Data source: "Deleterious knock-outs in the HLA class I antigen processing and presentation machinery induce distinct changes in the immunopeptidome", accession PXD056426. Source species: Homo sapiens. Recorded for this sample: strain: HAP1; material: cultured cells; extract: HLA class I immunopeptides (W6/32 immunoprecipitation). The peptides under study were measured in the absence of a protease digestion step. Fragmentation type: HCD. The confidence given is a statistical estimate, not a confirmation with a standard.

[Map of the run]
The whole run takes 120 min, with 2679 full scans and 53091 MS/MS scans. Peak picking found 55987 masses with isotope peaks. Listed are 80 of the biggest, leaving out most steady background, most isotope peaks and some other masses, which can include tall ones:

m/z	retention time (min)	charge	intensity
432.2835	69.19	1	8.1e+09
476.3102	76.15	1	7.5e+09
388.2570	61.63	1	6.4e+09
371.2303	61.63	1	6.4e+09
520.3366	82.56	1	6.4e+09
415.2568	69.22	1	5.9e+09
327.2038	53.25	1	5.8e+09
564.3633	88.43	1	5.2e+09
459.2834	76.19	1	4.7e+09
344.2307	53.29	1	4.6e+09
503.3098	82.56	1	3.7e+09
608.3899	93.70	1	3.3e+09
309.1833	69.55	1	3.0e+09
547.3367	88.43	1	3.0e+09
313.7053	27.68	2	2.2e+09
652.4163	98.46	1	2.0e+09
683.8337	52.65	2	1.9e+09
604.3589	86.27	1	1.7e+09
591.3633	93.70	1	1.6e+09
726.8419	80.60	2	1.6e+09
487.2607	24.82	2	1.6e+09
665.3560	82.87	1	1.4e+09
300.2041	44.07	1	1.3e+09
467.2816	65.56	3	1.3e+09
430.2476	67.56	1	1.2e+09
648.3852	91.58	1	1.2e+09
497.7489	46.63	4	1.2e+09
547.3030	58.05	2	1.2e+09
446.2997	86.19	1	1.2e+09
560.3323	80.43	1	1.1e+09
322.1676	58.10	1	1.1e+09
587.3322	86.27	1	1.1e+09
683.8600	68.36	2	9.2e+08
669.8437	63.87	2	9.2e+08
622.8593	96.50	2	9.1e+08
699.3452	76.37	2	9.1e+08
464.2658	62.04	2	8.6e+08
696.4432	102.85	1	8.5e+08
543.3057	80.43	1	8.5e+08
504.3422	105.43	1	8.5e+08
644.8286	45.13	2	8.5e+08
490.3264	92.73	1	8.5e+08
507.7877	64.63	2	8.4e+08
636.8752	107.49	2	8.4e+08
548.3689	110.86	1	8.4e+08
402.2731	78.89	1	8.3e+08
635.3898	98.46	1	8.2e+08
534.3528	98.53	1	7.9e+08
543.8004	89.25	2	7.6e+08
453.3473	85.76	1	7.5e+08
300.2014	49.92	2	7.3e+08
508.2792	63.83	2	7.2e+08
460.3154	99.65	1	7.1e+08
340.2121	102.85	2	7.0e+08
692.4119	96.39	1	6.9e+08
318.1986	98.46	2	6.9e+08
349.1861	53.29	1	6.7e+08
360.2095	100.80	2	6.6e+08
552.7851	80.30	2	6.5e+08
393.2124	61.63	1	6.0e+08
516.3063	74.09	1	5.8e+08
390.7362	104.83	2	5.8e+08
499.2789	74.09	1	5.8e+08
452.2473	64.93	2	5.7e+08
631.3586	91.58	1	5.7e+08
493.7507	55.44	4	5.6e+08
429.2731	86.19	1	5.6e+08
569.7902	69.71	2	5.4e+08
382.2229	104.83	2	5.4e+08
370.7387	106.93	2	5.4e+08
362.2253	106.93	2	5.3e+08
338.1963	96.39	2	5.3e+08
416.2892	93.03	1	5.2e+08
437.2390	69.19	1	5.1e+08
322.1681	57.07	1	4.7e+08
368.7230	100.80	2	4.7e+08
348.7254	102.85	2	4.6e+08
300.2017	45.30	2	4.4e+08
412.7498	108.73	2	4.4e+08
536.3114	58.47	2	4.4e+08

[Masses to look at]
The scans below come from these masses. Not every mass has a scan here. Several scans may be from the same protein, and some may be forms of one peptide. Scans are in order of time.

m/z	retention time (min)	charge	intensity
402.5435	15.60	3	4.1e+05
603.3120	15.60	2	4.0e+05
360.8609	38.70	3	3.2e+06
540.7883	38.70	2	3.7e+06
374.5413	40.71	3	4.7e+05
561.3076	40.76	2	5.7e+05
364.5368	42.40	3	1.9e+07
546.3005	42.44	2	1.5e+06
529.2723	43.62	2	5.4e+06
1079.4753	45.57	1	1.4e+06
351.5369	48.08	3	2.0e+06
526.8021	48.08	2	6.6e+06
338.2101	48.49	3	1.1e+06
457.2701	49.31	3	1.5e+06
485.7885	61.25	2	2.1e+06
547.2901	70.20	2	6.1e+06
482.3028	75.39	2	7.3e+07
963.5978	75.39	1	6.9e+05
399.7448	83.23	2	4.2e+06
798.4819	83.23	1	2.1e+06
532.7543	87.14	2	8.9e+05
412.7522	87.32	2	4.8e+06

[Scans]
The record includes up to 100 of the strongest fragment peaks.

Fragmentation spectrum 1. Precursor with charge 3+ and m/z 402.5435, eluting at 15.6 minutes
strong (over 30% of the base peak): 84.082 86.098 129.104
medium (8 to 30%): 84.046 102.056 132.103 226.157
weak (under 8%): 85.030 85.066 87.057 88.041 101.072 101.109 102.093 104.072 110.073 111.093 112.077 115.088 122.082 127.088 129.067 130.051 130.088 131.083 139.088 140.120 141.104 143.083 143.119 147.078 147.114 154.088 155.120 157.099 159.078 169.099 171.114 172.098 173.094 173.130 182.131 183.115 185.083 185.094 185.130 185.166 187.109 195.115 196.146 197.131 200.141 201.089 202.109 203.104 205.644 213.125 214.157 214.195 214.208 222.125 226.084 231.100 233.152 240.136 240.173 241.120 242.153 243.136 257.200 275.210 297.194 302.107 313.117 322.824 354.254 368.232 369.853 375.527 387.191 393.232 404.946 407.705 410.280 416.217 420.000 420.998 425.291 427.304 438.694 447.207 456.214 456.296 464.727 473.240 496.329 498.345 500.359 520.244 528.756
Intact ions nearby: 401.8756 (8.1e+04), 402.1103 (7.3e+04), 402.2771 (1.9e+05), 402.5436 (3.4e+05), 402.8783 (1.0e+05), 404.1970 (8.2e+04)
Fragment annotation:
imm(K-NH3): 84.08
imm(L/I): 86.10
y1+: 132.10
imm(E): 102.06
imm(E-H2O): 84.05
b2-H2O+: 240.14
imm(N): 87.06
b8-NH3++: 464.73
b9-H2O++: 528.76
b8++: 473.24
a1+: 101.11
y2-H2O+: 243.14
b3+: 387.19
b3-H2O++: 185.09
b7-NH3++: 407.71
b7++: 416.22
b2-NH3+: 241.12
Candidate peptides:
#1 KEEKTTNNEL (0.90)
From: Coiled-coil domain-containing protein 112 (CCDC112, Q8NEF3)

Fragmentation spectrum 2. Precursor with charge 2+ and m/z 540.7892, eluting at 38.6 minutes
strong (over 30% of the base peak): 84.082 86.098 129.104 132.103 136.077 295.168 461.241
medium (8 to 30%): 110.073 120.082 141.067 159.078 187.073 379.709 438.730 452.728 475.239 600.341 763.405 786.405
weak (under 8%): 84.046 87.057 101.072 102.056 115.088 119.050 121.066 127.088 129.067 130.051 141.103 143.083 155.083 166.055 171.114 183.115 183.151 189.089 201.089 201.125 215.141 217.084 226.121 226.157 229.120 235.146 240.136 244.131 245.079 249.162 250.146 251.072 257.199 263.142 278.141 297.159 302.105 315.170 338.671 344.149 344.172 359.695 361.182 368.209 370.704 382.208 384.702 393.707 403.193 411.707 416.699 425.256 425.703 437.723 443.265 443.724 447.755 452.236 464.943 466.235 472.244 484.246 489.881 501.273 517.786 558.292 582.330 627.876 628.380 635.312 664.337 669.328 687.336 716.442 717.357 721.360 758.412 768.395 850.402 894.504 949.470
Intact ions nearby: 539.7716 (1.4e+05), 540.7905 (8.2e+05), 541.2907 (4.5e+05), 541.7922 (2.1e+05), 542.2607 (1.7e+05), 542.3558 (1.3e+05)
Fragment annotation:
imm(Y): 136.08
y2+: 295.17
imm(K-NH3): 84.08
imm(L/I): 86.10
y1+: 132.10
b7+: 786.41
a2+: 159.08
b2+: 187.07
b8++: 475.24
b7++: 393.71
b6+: 687.34
b8+: 949.47
y7++: 447.76
int(DE): 245.08
imm(E): 102.06
b7-H2O+: 768.40
b5+: 558.29
int(VY-CO): 235.15
int(DE-CO): 217.08
imm(E-H2O): 84.05
int(KK): 257.20
int(KDEV): 472.24
int(KD): 244.13
y7+: 894.50
a7+: 758.41
int(EV-CO): 201.13
int(VY): 263.14
int(EKKD): 501.27
b8-H2O++: 466.24
b6-H2O+: 669.33
int(DEV): 344.15
b3+: 315.17
b4+: 443.27
b7-H2O++: 384.70
b4-H2O+: 425.26
b3-H2O+: 297.16
int(EV): 229.12
b6++: 344.17
Candidate peptides:
#1 GEKKDEVYL (0.99)
From: Glycogen synthase kinase-3 beta (GSK3B, P49841)

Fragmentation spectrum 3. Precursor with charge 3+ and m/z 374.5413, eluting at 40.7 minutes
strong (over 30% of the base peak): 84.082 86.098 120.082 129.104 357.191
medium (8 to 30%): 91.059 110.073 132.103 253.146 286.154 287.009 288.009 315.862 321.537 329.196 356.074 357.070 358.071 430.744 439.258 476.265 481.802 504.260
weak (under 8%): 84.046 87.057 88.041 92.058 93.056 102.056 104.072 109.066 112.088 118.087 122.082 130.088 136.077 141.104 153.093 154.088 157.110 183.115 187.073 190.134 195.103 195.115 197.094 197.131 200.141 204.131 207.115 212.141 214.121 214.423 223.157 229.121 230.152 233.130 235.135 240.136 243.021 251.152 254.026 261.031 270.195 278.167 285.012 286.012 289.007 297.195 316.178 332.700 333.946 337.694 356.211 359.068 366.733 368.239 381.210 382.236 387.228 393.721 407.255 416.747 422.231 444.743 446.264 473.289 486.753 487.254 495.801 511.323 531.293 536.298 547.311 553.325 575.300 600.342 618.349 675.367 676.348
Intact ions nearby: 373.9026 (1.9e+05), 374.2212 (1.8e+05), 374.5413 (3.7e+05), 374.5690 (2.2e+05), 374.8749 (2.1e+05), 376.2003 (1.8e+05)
Fragment annotation:
imm(L/I): 86.10
imm(F): 120.08
imm(K-NH3): 84.08
b3+: 357.19
y1+: 132.10
b4+: 504.26
a3+: 329.20
b2+: 286.15
a4+: 476.27
y5+: 547.31
imm(E-H2O): 84.05
imm(E): 102.06
y4+: 446.26
b8-H2O++: 422.23
y6+: 618.35
b9-H2O++ iso1: 487.25
b5+: 575.30
b9-H2O++: 486.75
b7-H2O++: 393.72
imm(R-NH3): 112.09
y6-H2O+: 600.34
b6+: 676.35
Candidate peptides:
#1 REAFATKGEL (0.99)
From: Zinc finger protein 579 (ZNF579, Q8NAF0)

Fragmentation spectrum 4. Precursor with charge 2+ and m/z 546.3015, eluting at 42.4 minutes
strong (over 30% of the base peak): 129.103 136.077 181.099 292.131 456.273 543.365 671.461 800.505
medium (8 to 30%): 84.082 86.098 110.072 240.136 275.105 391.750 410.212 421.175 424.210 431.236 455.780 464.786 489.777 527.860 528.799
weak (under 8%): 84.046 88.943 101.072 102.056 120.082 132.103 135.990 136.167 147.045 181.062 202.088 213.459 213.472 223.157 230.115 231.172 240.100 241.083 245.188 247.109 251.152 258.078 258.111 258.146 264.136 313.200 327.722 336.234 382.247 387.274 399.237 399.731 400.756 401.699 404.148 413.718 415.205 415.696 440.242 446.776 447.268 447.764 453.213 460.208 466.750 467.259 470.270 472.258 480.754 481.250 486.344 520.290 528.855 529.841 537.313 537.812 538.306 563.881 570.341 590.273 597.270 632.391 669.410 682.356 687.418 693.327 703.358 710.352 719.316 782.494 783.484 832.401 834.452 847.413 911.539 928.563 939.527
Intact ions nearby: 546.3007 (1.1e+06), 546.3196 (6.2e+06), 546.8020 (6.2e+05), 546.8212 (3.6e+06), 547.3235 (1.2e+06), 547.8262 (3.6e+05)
Fragment annotation:
imm(K-NH3): 84.08
b7++: 424.21
imm(L/I): 86.10
imm(H): 110.07
b2-H2O+: 240.14
b6+: 710.35
y3+: 382.25
y2+: 245.19
b7+: 847.41
b7-NH3++: 415.70
b8++: 480.75
b2+: 258.15
y1+: 132.10
a6+: 682.36
b5+: 597.27
y7+: 834.45
b8++ iso1: 481.25
b4+: 460.21
b7-H2O++: 415.21
imm(E-H2O): 84.05
imm(E): 102.06
b6-NH3+: 693.33
y5+: 632.39
Candidate peptides:
#1 KESDHIHII (0.90)
From: Ubiquitin thioesterase OTUB1 (OTUB1, Q96FW1)
Further peaks fit a co-eluting peptide: YQEKGVRVL, charge 2, m/z 546.32; its peaks: y2+ 231.17, b2+ 292.13, y3+ 387.27, b3+ 421.18, y4+ 486.34, y5+ 543.37, y6+ 671.46, y7+ 800.51, y8+ 928.56

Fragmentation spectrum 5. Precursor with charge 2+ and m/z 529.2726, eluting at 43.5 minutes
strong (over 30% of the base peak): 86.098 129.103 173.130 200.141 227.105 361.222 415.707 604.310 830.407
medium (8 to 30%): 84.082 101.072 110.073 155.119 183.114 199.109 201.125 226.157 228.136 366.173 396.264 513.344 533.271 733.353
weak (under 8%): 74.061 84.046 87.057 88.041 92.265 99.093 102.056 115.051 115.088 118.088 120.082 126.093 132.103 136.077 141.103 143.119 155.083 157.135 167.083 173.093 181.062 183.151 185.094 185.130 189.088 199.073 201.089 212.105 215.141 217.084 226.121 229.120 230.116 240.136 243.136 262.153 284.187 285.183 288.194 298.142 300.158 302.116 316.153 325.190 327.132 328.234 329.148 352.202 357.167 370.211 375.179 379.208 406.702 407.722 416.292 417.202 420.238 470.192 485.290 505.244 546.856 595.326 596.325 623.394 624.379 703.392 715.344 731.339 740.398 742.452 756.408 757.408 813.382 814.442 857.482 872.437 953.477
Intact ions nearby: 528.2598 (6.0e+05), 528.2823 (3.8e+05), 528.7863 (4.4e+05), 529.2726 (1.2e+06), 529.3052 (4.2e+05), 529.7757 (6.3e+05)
Fragment annotation:
a2+: 200.14
y8++: 415.71
y8+: 830.41
imm(L/I): 86.10
y6+: 604.31
y3+: 361.22
int(PE): 227.11
int(PE-CO): 199.11
y7+: 733.35
b2+: 228.14
y5+: 533.27
int(EA-CO): 173.09
int(PEA): 298.14
imm(E-H2O): 84.05
int(PEAGD): 470.19
imm(E): 102.06
y8-H2O++: 406.70
imm(D): 88.04
int(EA): 201.09
y1+: 118.09
a1+: 87.06
b3+: 325.19
y7-H2O+: 715.34
y8-NH3+: 813.38
Candidate peptides:
#1 NLPEAGDSRV (0.99)
From: Ubiquitin-conjugating enzyme E2 T (UBE2T, Q9NPD8)

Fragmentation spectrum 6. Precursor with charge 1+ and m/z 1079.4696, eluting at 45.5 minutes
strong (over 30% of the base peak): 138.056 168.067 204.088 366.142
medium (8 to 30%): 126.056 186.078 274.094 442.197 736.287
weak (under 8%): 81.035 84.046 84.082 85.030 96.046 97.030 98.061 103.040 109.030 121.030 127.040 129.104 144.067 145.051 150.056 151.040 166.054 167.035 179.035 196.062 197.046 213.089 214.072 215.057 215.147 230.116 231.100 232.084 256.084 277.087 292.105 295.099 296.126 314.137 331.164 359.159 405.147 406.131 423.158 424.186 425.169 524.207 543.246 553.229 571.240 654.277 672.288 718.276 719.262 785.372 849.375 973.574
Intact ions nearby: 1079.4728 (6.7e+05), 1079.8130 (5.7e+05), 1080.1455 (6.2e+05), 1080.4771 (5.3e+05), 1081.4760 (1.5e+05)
Fragment annotation:
y6+: 736.29
y6-CH4SO+: 672.29
b2+: 231.10
y6-H2O+: 718.28
y2+: 295.10
y3-H2O+: 405.15
imm(E-H2O): 84.05
y3+: 423.16
y2-H2O+: 277.09
y3-CH4SO+: 359.16
y4+: 524.21
y6-NH3+: 719.26
b7+: 785.37
y7+: 849.38
y1+: 166.05
Candidate peptides:
#1 TEIPDTQEM[+15.9949] (0.90)
From: Cap-specific mRNA (nucleoside-2'-O-)-methyltransferase 1 (CMTR1, Q8N1G2)

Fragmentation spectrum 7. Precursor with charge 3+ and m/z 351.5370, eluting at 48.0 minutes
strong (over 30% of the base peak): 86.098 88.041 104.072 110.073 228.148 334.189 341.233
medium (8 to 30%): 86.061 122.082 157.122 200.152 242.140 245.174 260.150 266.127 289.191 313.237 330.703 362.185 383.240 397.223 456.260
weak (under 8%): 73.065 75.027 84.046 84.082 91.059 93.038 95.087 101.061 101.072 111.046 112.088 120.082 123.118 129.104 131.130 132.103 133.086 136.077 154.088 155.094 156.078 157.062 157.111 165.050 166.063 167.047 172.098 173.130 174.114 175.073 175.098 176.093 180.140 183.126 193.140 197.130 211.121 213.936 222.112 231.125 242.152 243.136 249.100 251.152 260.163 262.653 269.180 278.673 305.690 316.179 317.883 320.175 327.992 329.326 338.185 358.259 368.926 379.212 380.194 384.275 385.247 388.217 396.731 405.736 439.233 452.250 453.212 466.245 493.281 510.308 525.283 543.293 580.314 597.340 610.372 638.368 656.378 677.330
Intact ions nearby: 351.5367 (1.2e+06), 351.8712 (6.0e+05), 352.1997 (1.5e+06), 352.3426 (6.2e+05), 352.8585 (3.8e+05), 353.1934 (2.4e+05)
Fragment annotation:
imm(L/I): 86.10
imm(H): 110.07
b2+: 228.15
b3+: 341.23
imm(D): 88.04
b4+: 456.26
a3+: 313.24
y3+: 397.22
a2+: 200.15
imm(Q): 101.07
int(SIH): 338.19
y1+: 132.10
b5+: 543.29
imm(Q-NH3): 84.05
b6+: 656.38
y2-NH3+: 243.14
y2-H2O+: 242.15
b6-H2O+: 638.37
b7-H2O++: 388.22
int(SIH-H2O): 320.18
y5+: 597.34
y3-NH3+: 380.19
y4+: 510.31
y3-H2O+: 379.21
b2-NH3+: 211.12
int(SIHQ): 466.25
y2+: 260.16
int(DSIH): 453.21
y5-NH3+: 580.31
b5-H2O+: 525.28
y4-NH3+: 493.28
imm(R-NH3): 112.09
b8-H2O++: 452.25
b4-NH3+: 439.23
Candidate peptides:
#1 RAIDSIHQL (0.99)
From: Histone-lysine N-methyltransferase, H3 lysine-79 specific (DOT1L, Q8TEK3)

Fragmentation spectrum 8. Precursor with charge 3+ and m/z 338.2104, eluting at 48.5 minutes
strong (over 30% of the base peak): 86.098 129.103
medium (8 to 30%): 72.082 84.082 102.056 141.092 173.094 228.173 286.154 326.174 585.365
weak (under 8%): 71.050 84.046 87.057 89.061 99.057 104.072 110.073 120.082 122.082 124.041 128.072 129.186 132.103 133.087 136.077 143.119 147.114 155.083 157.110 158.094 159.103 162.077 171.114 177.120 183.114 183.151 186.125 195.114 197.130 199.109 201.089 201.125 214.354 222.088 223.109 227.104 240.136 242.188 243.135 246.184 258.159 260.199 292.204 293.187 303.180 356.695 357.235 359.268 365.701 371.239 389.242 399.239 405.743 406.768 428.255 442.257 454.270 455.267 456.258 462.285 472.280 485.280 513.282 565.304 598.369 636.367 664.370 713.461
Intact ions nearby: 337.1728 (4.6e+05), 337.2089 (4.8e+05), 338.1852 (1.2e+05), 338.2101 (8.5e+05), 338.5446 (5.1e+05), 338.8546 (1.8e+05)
Fragment annotation:
imm(L/I): 86.10
a2+: 173.09
imm(K-NH3): 84.08
imm(E): 102.06
y5+: 585.37
imm(V): 72.08
int(PEV): 326.17
y1+: 132.10
y2+: 260.20
b2+: 201.09
int(EVKP): 454.27
y3+: 359.27
imm(E-H2O): 84.05
y5++: 293.19
y8-H2O++: 462.29
y6++: 357.24
y2-H2O+: 242.19
b4+: 428.26
y6+: 713.46
y7++: 406.77
int(EVKP) iso1: 455.27
Candidate peptides:
#1 AEVKPEVKI (0.99)
From: Eukaryotic translation initiation factor 3 subunit J (EIF3J, O75822)

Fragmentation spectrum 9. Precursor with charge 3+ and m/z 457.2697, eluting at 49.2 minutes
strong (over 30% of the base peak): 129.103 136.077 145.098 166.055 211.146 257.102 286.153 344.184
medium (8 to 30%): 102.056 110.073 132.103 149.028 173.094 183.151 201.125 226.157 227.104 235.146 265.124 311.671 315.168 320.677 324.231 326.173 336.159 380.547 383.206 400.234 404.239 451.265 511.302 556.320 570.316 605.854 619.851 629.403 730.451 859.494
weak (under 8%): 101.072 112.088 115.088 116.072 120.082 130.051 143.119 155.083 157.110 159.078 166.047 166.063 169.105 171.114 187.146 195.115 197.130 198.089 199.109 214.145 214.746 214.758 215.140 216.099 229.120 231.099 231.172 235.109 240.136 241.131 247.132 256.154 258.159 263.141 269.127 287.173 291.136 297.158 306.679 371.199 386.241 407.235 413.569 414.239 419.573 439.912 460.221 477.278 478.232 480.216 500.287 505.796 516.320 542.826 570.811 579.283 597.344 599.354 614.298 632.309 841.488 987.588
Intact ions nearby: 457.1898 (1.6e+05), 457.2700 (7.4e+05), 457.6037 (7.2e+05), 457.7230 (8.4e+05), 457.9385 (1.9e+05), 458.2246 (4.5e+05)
Fragment annotation:
int(ETL): 344.18
b2+: 286.15
y6+: 730.45
y1+: 132.10
y7+: 859.49
b9++: 570.32
b5++: 320.68
b5-H2O++: 311.67
prec-H2O+++: 451.27
imm(E): 102.06
b4+: 511.30
b10++: 619.85
y5+: 629.40
b3+: 383.21
int(ETL-H2O): 326.17
y7-H2O+: 841.49
y9++: 542.83
b9++ iso1: 570.81
b2-NH3+: 269.13
y4+: 516.32
a2+: 258.16
imm(R-NH3): 112.09
b8++: 505.80
y2+: 231.17
b4++: 256.15
b6++: 371.20
y8+: 987.59
int(ETLR): 500.29
Candidate peptides:
#1 REPKETLREVL (0.99)
From: Intraflagellar transport protein 56 (IFT56, A0AVF1)

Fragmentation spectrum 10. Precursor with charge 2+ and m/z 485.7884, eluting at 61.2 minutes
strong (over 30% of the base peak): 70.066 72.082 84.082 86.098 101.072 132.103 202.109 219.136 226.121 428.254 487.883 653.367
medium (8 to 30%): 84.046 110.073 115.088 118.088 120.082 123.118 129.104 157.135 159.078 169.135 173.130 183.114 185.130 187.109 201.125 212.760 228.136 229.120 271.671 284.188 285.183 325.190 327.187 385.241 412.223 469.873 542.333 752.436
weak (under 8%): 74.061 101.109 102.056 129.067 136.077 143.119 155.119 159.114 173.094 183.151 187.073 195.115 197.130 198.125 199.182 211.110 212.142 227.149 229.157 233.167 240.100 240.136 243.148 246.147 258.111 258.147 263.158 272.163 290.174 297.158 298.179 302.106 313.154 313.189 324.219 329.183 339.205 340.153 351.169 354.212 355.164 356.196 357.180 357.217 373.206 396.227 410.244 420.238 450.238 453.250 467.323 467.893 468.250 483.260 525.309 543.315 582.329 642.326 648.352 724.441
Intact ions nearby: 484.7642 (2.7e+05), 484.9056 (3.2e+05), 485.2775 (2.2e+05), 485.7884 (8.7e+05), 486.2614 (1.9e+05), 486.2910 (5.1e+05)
Fragment annotation:
imm(V): 72.08
imm(L/I): 86.10
y2+: 219.14
y1+: 132.10
int(PQ): 226.12
imm(P): 70.07
imm(K-NH3): 84.08
b6+: 653.37
imm(Q): 101.07
b4+: 428.25
imm(E-H2O): 84.05
int(PQV): 325.19
int(QV): 228.14
y2-H2O+: 201.13
int(VS): 187.11
b6++: 327.19
b7+: 752.44
int(EV): 229.12
int(PQVS): 412.22
b2-H2O+: 240.14
imm(E): 102.06
b3+: 357.22
b5+: 525.31
b2+: 258.15
y5+: 543.32
int(VS-CO): 159.11
int(APQ): 297.16
int(VAPQ): 396.23
int(PQ-CO): 198.13
a1+: 101.11
b8++: 420.24
b5++: 263.16
b3-H2O+: 339.21
a7+: 724.44
int(EV-H2O): 211.11
b4-H2O+: 410.24
Candidate peptides:
#1 KEVAPQVSL (0.99)
From: A-kinase anchor protein 13 (AKAP13, Q12802)

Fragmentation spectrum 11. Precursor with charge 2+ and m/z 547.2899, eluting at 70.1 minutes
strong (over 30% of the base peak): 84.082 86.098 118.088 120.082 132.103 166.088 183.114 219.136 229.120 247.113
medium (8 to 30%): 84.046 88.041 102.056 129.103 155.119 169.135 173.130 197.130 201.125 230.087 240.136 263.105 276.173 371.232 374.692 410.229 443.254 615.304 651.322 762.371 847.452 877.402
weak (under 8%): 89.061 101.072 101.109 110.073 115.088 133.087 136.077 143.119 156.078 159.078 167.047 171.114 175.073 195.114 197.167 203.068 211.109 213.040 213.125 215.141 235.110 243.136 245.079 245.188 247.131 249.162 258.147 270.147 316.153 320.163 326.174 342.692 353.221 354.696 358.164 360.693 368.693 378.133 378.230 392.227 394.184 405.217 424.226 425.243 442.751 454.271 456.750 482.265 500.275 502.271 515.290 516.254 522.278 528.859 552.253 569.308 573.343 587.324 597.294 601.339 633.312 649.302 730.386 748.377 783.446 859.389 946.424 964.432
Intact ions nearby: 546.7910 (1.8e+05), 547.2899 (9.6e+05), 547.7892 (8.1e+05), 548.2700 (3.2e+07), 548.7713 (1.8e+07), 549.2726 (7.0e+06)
Fragment annotation:
y2-H2O+: 229.12
imm(K-NH3): 84.08
y1+: 118.09
b2-CH4SO+: 183.11
imm(F): 120.08
b2+: 247.11
b6++: 374.69
imm(E): 102.06
b7+: 847.45
b5+: 651.32
y4+: 443.25
imm(E-H2O): 84.05
y2+: 247.13
b6+: 748.38
int(EPV): 326.17
b7-CH4SO+: 783.45
b5-CH4SO+: 587.32
int(FKE): 405.22
b7++: 424.23
b5-H2O+: 633.31
b3+: 394.18
int(FKEP): 502.27
int(KEPV): 454.27
imm(K): 101.11
int(M[+15.9949]FKE): 552.25
prec-CH4SO++: 515.29
b4+: 522.28
y4-H2O+: 425.24
Candidate peptides:
#1 VM[+15.9949]FKEPVEV (0.99)
From: BTB/POZ domain-containing protein 2 (BTBD2, Q9BX70)
Further peaks fit a co-eluting peptide: KEIEDFDSL, charge 2, m/z 548.27; its peaks: y1+ 132.10, y2+ 219.14, b2+ 258.15, b3+ 371.23, b4+ 500.28, b5+ 615.30, b6+ 762.37, b7+ 877.40, b8+ 964.43

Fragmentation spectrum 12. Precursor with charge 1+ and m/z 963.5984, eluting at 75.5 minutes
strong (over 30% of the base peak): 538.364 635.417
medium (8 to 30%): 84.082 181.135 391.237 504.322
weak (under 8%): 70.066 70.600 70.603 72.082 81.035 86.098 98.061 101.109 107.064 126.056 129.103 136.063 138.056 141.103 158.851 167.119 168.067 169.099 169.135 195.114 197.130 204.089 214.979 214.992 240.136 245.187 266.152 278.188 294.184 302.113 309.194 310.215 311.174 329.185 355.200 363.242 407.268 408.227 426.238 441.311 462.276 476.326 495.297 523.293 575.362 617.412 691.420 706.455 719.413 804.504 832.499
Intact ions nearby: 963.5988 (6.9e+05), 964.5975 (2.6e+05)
Fragment annotation:
y6+: 635.42
y5+: 538.36
int(PPPVL): 504.32
imm(K-NH3): 84.08
int(PPPV): 391.24
y7+: 706.46
imm(P): 70.07
y4+: 441.31
b8+: 832.50
b7+: 719.41
int(PP): 195.11
b4+: 426.24
int(PV): 197.13
int(AP): 169.10
int(PVL): 310.22
int(PPVL): 407.27
int(PPV): 294.18
b5+: 523.29
b4-H2O+: 408.23
a7+: 691.42
a8+: 804.50
imm(L/I): 86.10
y2+: 245.19
a5+: 495.30
b3+: 329.19
int(APP): 266.15
int(PV-CO): 169.14
a1+: 101.11
int(AP-CO): 141.10
imm(V): 72.08
int(PP-CO): 167.12
Candidate peptides:
#1 KEAPPPVLL (0.99)
From: Protein PRRC2A (PRRC2A, P48634)

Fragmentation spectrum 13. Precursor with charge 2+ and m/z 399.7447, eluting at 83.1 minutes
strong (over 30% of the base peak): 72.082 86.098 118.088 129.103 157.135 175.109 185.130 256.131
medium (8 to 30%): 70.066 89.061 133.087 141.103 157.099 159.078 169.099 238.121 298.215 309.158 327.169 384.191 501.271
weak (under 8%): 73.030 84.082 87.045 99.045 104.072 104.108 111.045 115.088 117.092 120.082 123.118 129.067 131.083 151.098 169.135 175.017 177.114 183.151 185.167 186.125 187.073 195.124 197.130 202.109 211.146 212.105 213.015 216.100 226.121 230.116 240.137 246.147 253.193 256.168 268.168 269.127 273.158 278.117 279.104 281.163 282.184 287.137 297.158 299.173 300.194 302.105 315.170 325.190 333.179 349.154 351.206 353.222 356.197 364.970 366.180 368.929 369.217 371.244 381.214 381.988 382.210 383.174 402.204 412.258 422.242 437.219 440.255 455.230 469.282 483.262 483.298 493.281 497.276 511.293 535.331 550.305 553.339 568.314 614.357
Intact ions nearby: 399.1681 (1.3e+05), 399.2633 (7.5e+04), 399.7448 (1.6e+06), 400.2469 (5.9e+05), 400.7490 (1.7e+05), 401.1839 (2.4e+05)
Fragment annotation:
imm(V): 72.08
imm(L/I): 86.10
y2+: 175.11
b2+: 185.13
y1+: 118.09
a2+: 157.14
int(PAS): 256.13
imm(P): 70.07
int(PA): 169.10
int(PAS-H2O): 238.12
int(PASA): 327.17
y6+: 501.27
y2-H2O+: 157.10
int(AS): 159.08
int(PA-CO): 141.10
int(PASAG): 384.19
b3+: 298.22
int(LPA): 282.18
int(LP): 211.15
y3+: 246.15
int(ASA-H2O): 212.11
y4+: 333.18
int(SAG): 216.10
int(AG): 129.07
int(AS-CO): 131.08
b6-H2O+: 535.33
int(LP-CO): 183.15
int(LPAS): 369.22
b6+: 553.34
int(ASAG): 287.14
y4-H2O+: 315.17
y7+: 614.36
int(ASA): 230.12
y6-H2O+: 483.26
Candidate peptides:
#1 ALLPASAGV (0.99)
From: Large ribosomal subunit protein uL16m (MRPL16, Q9NX20)

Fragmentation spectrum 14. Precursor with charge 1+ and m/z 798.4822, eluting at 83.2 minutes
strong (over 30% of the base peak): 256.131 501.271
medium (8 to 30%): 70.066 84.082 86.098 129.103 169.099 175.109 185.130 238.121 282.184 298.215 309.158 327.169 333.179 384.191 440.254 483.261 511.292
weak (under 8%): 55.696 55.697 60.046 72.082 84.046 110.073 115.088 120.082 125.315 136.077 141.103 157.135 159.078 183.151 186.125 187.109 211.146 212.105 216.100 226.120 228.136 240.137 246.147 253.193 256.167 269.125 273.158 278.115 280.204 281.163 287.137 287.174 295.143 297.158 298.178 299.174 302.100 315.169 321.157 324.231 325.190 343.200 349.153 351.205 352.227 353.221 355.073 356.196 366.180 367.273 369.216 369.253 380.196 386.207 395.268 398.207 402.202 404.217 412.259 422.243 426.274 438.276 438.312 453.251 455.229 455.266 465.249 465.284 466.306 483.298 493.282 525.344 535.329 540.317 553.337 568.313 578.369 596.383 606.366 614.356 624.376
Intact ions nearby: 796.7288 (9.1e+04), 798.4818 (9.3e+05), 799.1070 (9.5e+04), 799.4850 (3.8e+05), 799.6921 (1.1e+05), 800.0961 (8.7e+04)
Same neutral mass as scan 13, in a different charge state and at about the same time. The peaks in common include scan 13's b2+, b3+, b6+, y2+, y3+, y4+, y6+ and y7+.
Fragment annotation:
y6+: 501.27
int(PAS): 256.13
int(PASA): 327.17
imm(P): 70.07
b2+: 185.13
int(PA): 169.10
imm(L/I): 86.10
y2+: 175.11
int(PAS-H2O): 238.12
y4+: 333.18
int(PASAG): 384.19
b3+: 298.22
y6-H2O+: 483.26
int(LPA): 282.18
y7+: 614.36
int(PA-CO): 141.10
int(AS): 159.08
int(LP): 211.15
b4+: 395.27
a2+: 157.14
b5+: 466.31
imm(V): 72.08
y4-H2O+: 315.17
int(LLP): 324.23
y5+: 404.22
int(LPAS): 369.22
b7+: 624.38
int(SAG): 216.10
y3+: 246.15
b6-H2O+: 535.33
b7-H2O+: 606.37
a7+: 596.38
int(ASAG): 287.14
a5+: 438.31
b6+: 553.34
y3-H2O+: 228.14
y5-H2O+: 386.21
a4+: 367.27
a6+: 525.34
int(LP-CO): 183.15
imm(S): 60.05
Candidate peptides:
#1 ALLPASAGV (0.99)
From: Large ribosomal subunit protein uL16m (MRPL16, Q9NX20)

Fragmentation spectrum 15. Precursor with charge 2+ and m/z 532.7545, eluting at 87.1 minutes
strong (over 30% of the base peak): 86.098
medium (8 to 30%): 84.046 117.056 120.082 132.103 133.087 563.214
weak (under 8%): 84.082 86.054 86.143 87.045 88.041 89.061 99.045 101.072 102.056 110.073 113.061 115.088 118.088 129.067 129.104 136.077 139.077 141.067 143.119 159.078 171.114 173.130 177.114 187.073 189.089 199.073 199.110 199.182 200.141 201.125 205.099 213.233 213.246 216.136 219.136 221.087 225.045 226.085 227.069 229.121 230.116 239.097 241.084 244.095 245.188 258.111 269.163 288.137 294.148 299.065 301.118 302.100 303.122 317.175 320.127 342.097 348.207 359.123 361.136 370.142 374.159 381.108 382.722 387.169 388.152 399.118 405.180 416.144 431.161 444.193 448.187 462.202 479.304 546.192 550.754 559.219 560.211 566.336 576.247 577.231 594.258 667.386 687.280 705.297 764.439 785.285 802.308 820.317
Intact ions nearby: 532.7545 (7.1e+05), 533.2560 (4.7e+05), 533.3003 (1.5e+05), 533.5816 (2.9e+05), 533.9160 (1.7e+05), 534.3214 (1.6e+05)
Fragment annotation:
imm(L/I): 86.10
y1+: 132.10
imm(F): 120.08
imm(E-H2O): 84.05
b7-H2O+: 802.31
int(FGD): 320.13
a1+: 101.07
b5-H2O+: 559.22
imm(D): 88.04
b7+: 820.32
int(DL-CO): 201.13
b2+: 258.11
y2+: 245.19
int(DQ): 244.10
b3+: 405.18
b5+: 577.23
int(GDQD): 416.14
b3-NH3+: 388.15
imm(E): 102.06
b4-H2O+: 444.19
b4+: 462.20
b2-NH3+: 241.08
int(DQD): 359.12
int(FGDQ): 448.19
int(GDQ): 301.12
int(DL): 229.12
a2+: 230.12
b6-H2O+: 687.28
int(FG): 205.10
b3-H2O+: 387.17
Candidate peptides:
#1 QEFGDQDLL (0.50)
#2 QEFGDQDIL (0.50)
Mass alone cannot separate the I and L versions.
From: CUGBP Elav-like family member 1 (CELF1, Q92879) (or a close relative)

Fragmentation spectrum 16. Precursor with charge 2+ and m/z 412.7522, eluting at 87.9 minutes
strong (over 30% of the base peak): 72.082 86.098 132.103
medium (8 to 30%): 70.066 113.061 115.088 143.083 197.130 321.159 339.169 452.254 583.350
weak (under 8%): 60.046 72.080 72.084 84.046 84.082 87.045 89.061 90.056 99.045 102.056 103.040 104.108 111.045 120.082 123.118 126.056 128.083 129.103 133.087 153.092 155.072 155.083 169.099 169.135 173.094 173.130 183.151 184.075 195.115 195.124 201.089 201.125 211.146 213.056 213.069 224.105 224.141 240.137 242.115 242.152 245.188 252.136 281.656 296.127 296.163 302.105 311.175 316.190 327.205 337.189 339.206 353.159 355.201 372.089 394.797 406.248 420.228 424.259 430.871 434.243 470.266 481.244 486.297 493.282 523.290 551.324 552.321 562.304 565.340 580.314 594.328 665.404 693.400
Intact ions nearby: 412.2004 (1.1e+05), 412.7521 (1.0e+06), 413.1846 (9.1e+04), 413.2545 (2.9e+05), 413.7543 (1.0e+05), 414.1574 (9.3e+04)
Fragment annotation:
imm(L/I): 86.10
y1+: 132.10
y6+: 583.35
b2+: 143.08
int(PPGS): 339.17
imm(P): 70.07
int(PPGSL): 452.25
int(VP): 197.13
a2+: 115.09
y5+: 486.30
b7+: 580.31
int(PPG): 252.14
b3+: 242.15
y2+: 245.19
int(PGSL): 355.20
b7-H2O+: 562.30
int(PGS): 242.12
int(SL): 201.13
b4+: 339.21
imm(S): 60.05
int(SL-CO): 173.13
a7+: 552.32
int(PG): 155.08
int(PGS-H2O): 224.11
int(PP): 195.12
b8+: 693.40
a8+: 665.40
int(VP-CO): 169.14
y6-H2O+: 565.34
b6+: 493.28
imm(V): 72.08
b3-H2O+: 224.14
Candidate peptides:
#1 AAVPPGSLL (0.98)
From: Histone-lysine N-methyltransferase, H3 lysine-79 specific (DOT1L, Q8TEK3)

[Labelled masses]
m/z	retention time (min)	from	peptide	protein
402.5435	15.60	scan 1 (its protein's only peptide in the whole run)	KEEKTTNNEL	CCDC112 (rests on one peptide)
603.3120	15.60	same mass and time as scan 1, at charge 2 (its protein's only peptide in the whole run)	KEEKTTNNEL	CCDC112 (rests on one peptide)
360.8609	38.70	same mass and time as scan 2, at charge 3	GEKKDEVYL	GSK3B
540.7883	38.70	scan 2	GEKKDEVYL	GSK3B
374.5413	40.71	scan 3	REAFATKGEL	ZNF579
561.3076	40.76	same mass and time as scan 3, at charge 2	REAFATKGEL	ZNF579
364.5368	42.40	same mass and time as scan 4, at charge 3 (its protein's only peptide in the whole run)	KESDHIHII	OTUB1 (rests on one peptide)
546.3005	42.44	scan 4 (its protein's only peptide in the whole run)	KESDHIHII	OTUB1 (rests on one peptide)
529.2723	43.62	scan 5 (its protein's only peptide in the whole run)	NLPEAGDSRV	UBE2T (rests on one peptide)
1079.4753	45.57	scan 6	TEIPDTQEM[+15.9949]	CMTR1
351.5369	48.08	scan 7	RAIDSIHQL	DOT1L
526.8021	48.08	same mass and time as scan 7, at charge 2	RAIDSIHQL	DOT1L
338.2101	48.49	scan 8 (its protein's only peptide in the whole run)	AEVKPEVKI	EIF3J (rests on one peptide)
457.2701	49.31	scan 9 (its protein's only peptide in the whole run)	REPKETLREVL	IFT56 (rests on one peptide)
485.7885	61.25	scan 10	KEVAPQVSL	AKAP13
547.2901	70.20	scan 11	VM[+15.9949]FKEPVEV	BTBD2
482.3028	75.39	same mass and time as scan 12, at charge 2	KEAPPPVLL	PRRC2A
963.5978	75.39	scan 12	KEAPPPVLL	PRRC2A
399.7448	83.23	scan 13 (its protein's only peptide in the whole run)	ALLPASAGV	MRPL16 (rests on one peptide)
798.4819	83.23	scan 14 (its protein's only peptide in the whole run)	ALLPASAGV	MRPL16 (rests on one peptide)
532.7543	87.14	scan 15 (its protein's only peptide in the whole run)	QEFGDQDLL (I or L uncertain)	CELF1 (or a close relative) (rests on one peptide)
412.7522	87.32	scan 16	AAVPPGSLL	DOT1L

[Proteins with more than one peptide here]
- Scans 7 and 16: 2 peptides of Histone-lysine N-methyltransferase, H3 lysine-79 specific (DOT1L, Q8TEK3). These scans cover residues 80-88 and 1431-1439 of its 1537 residues.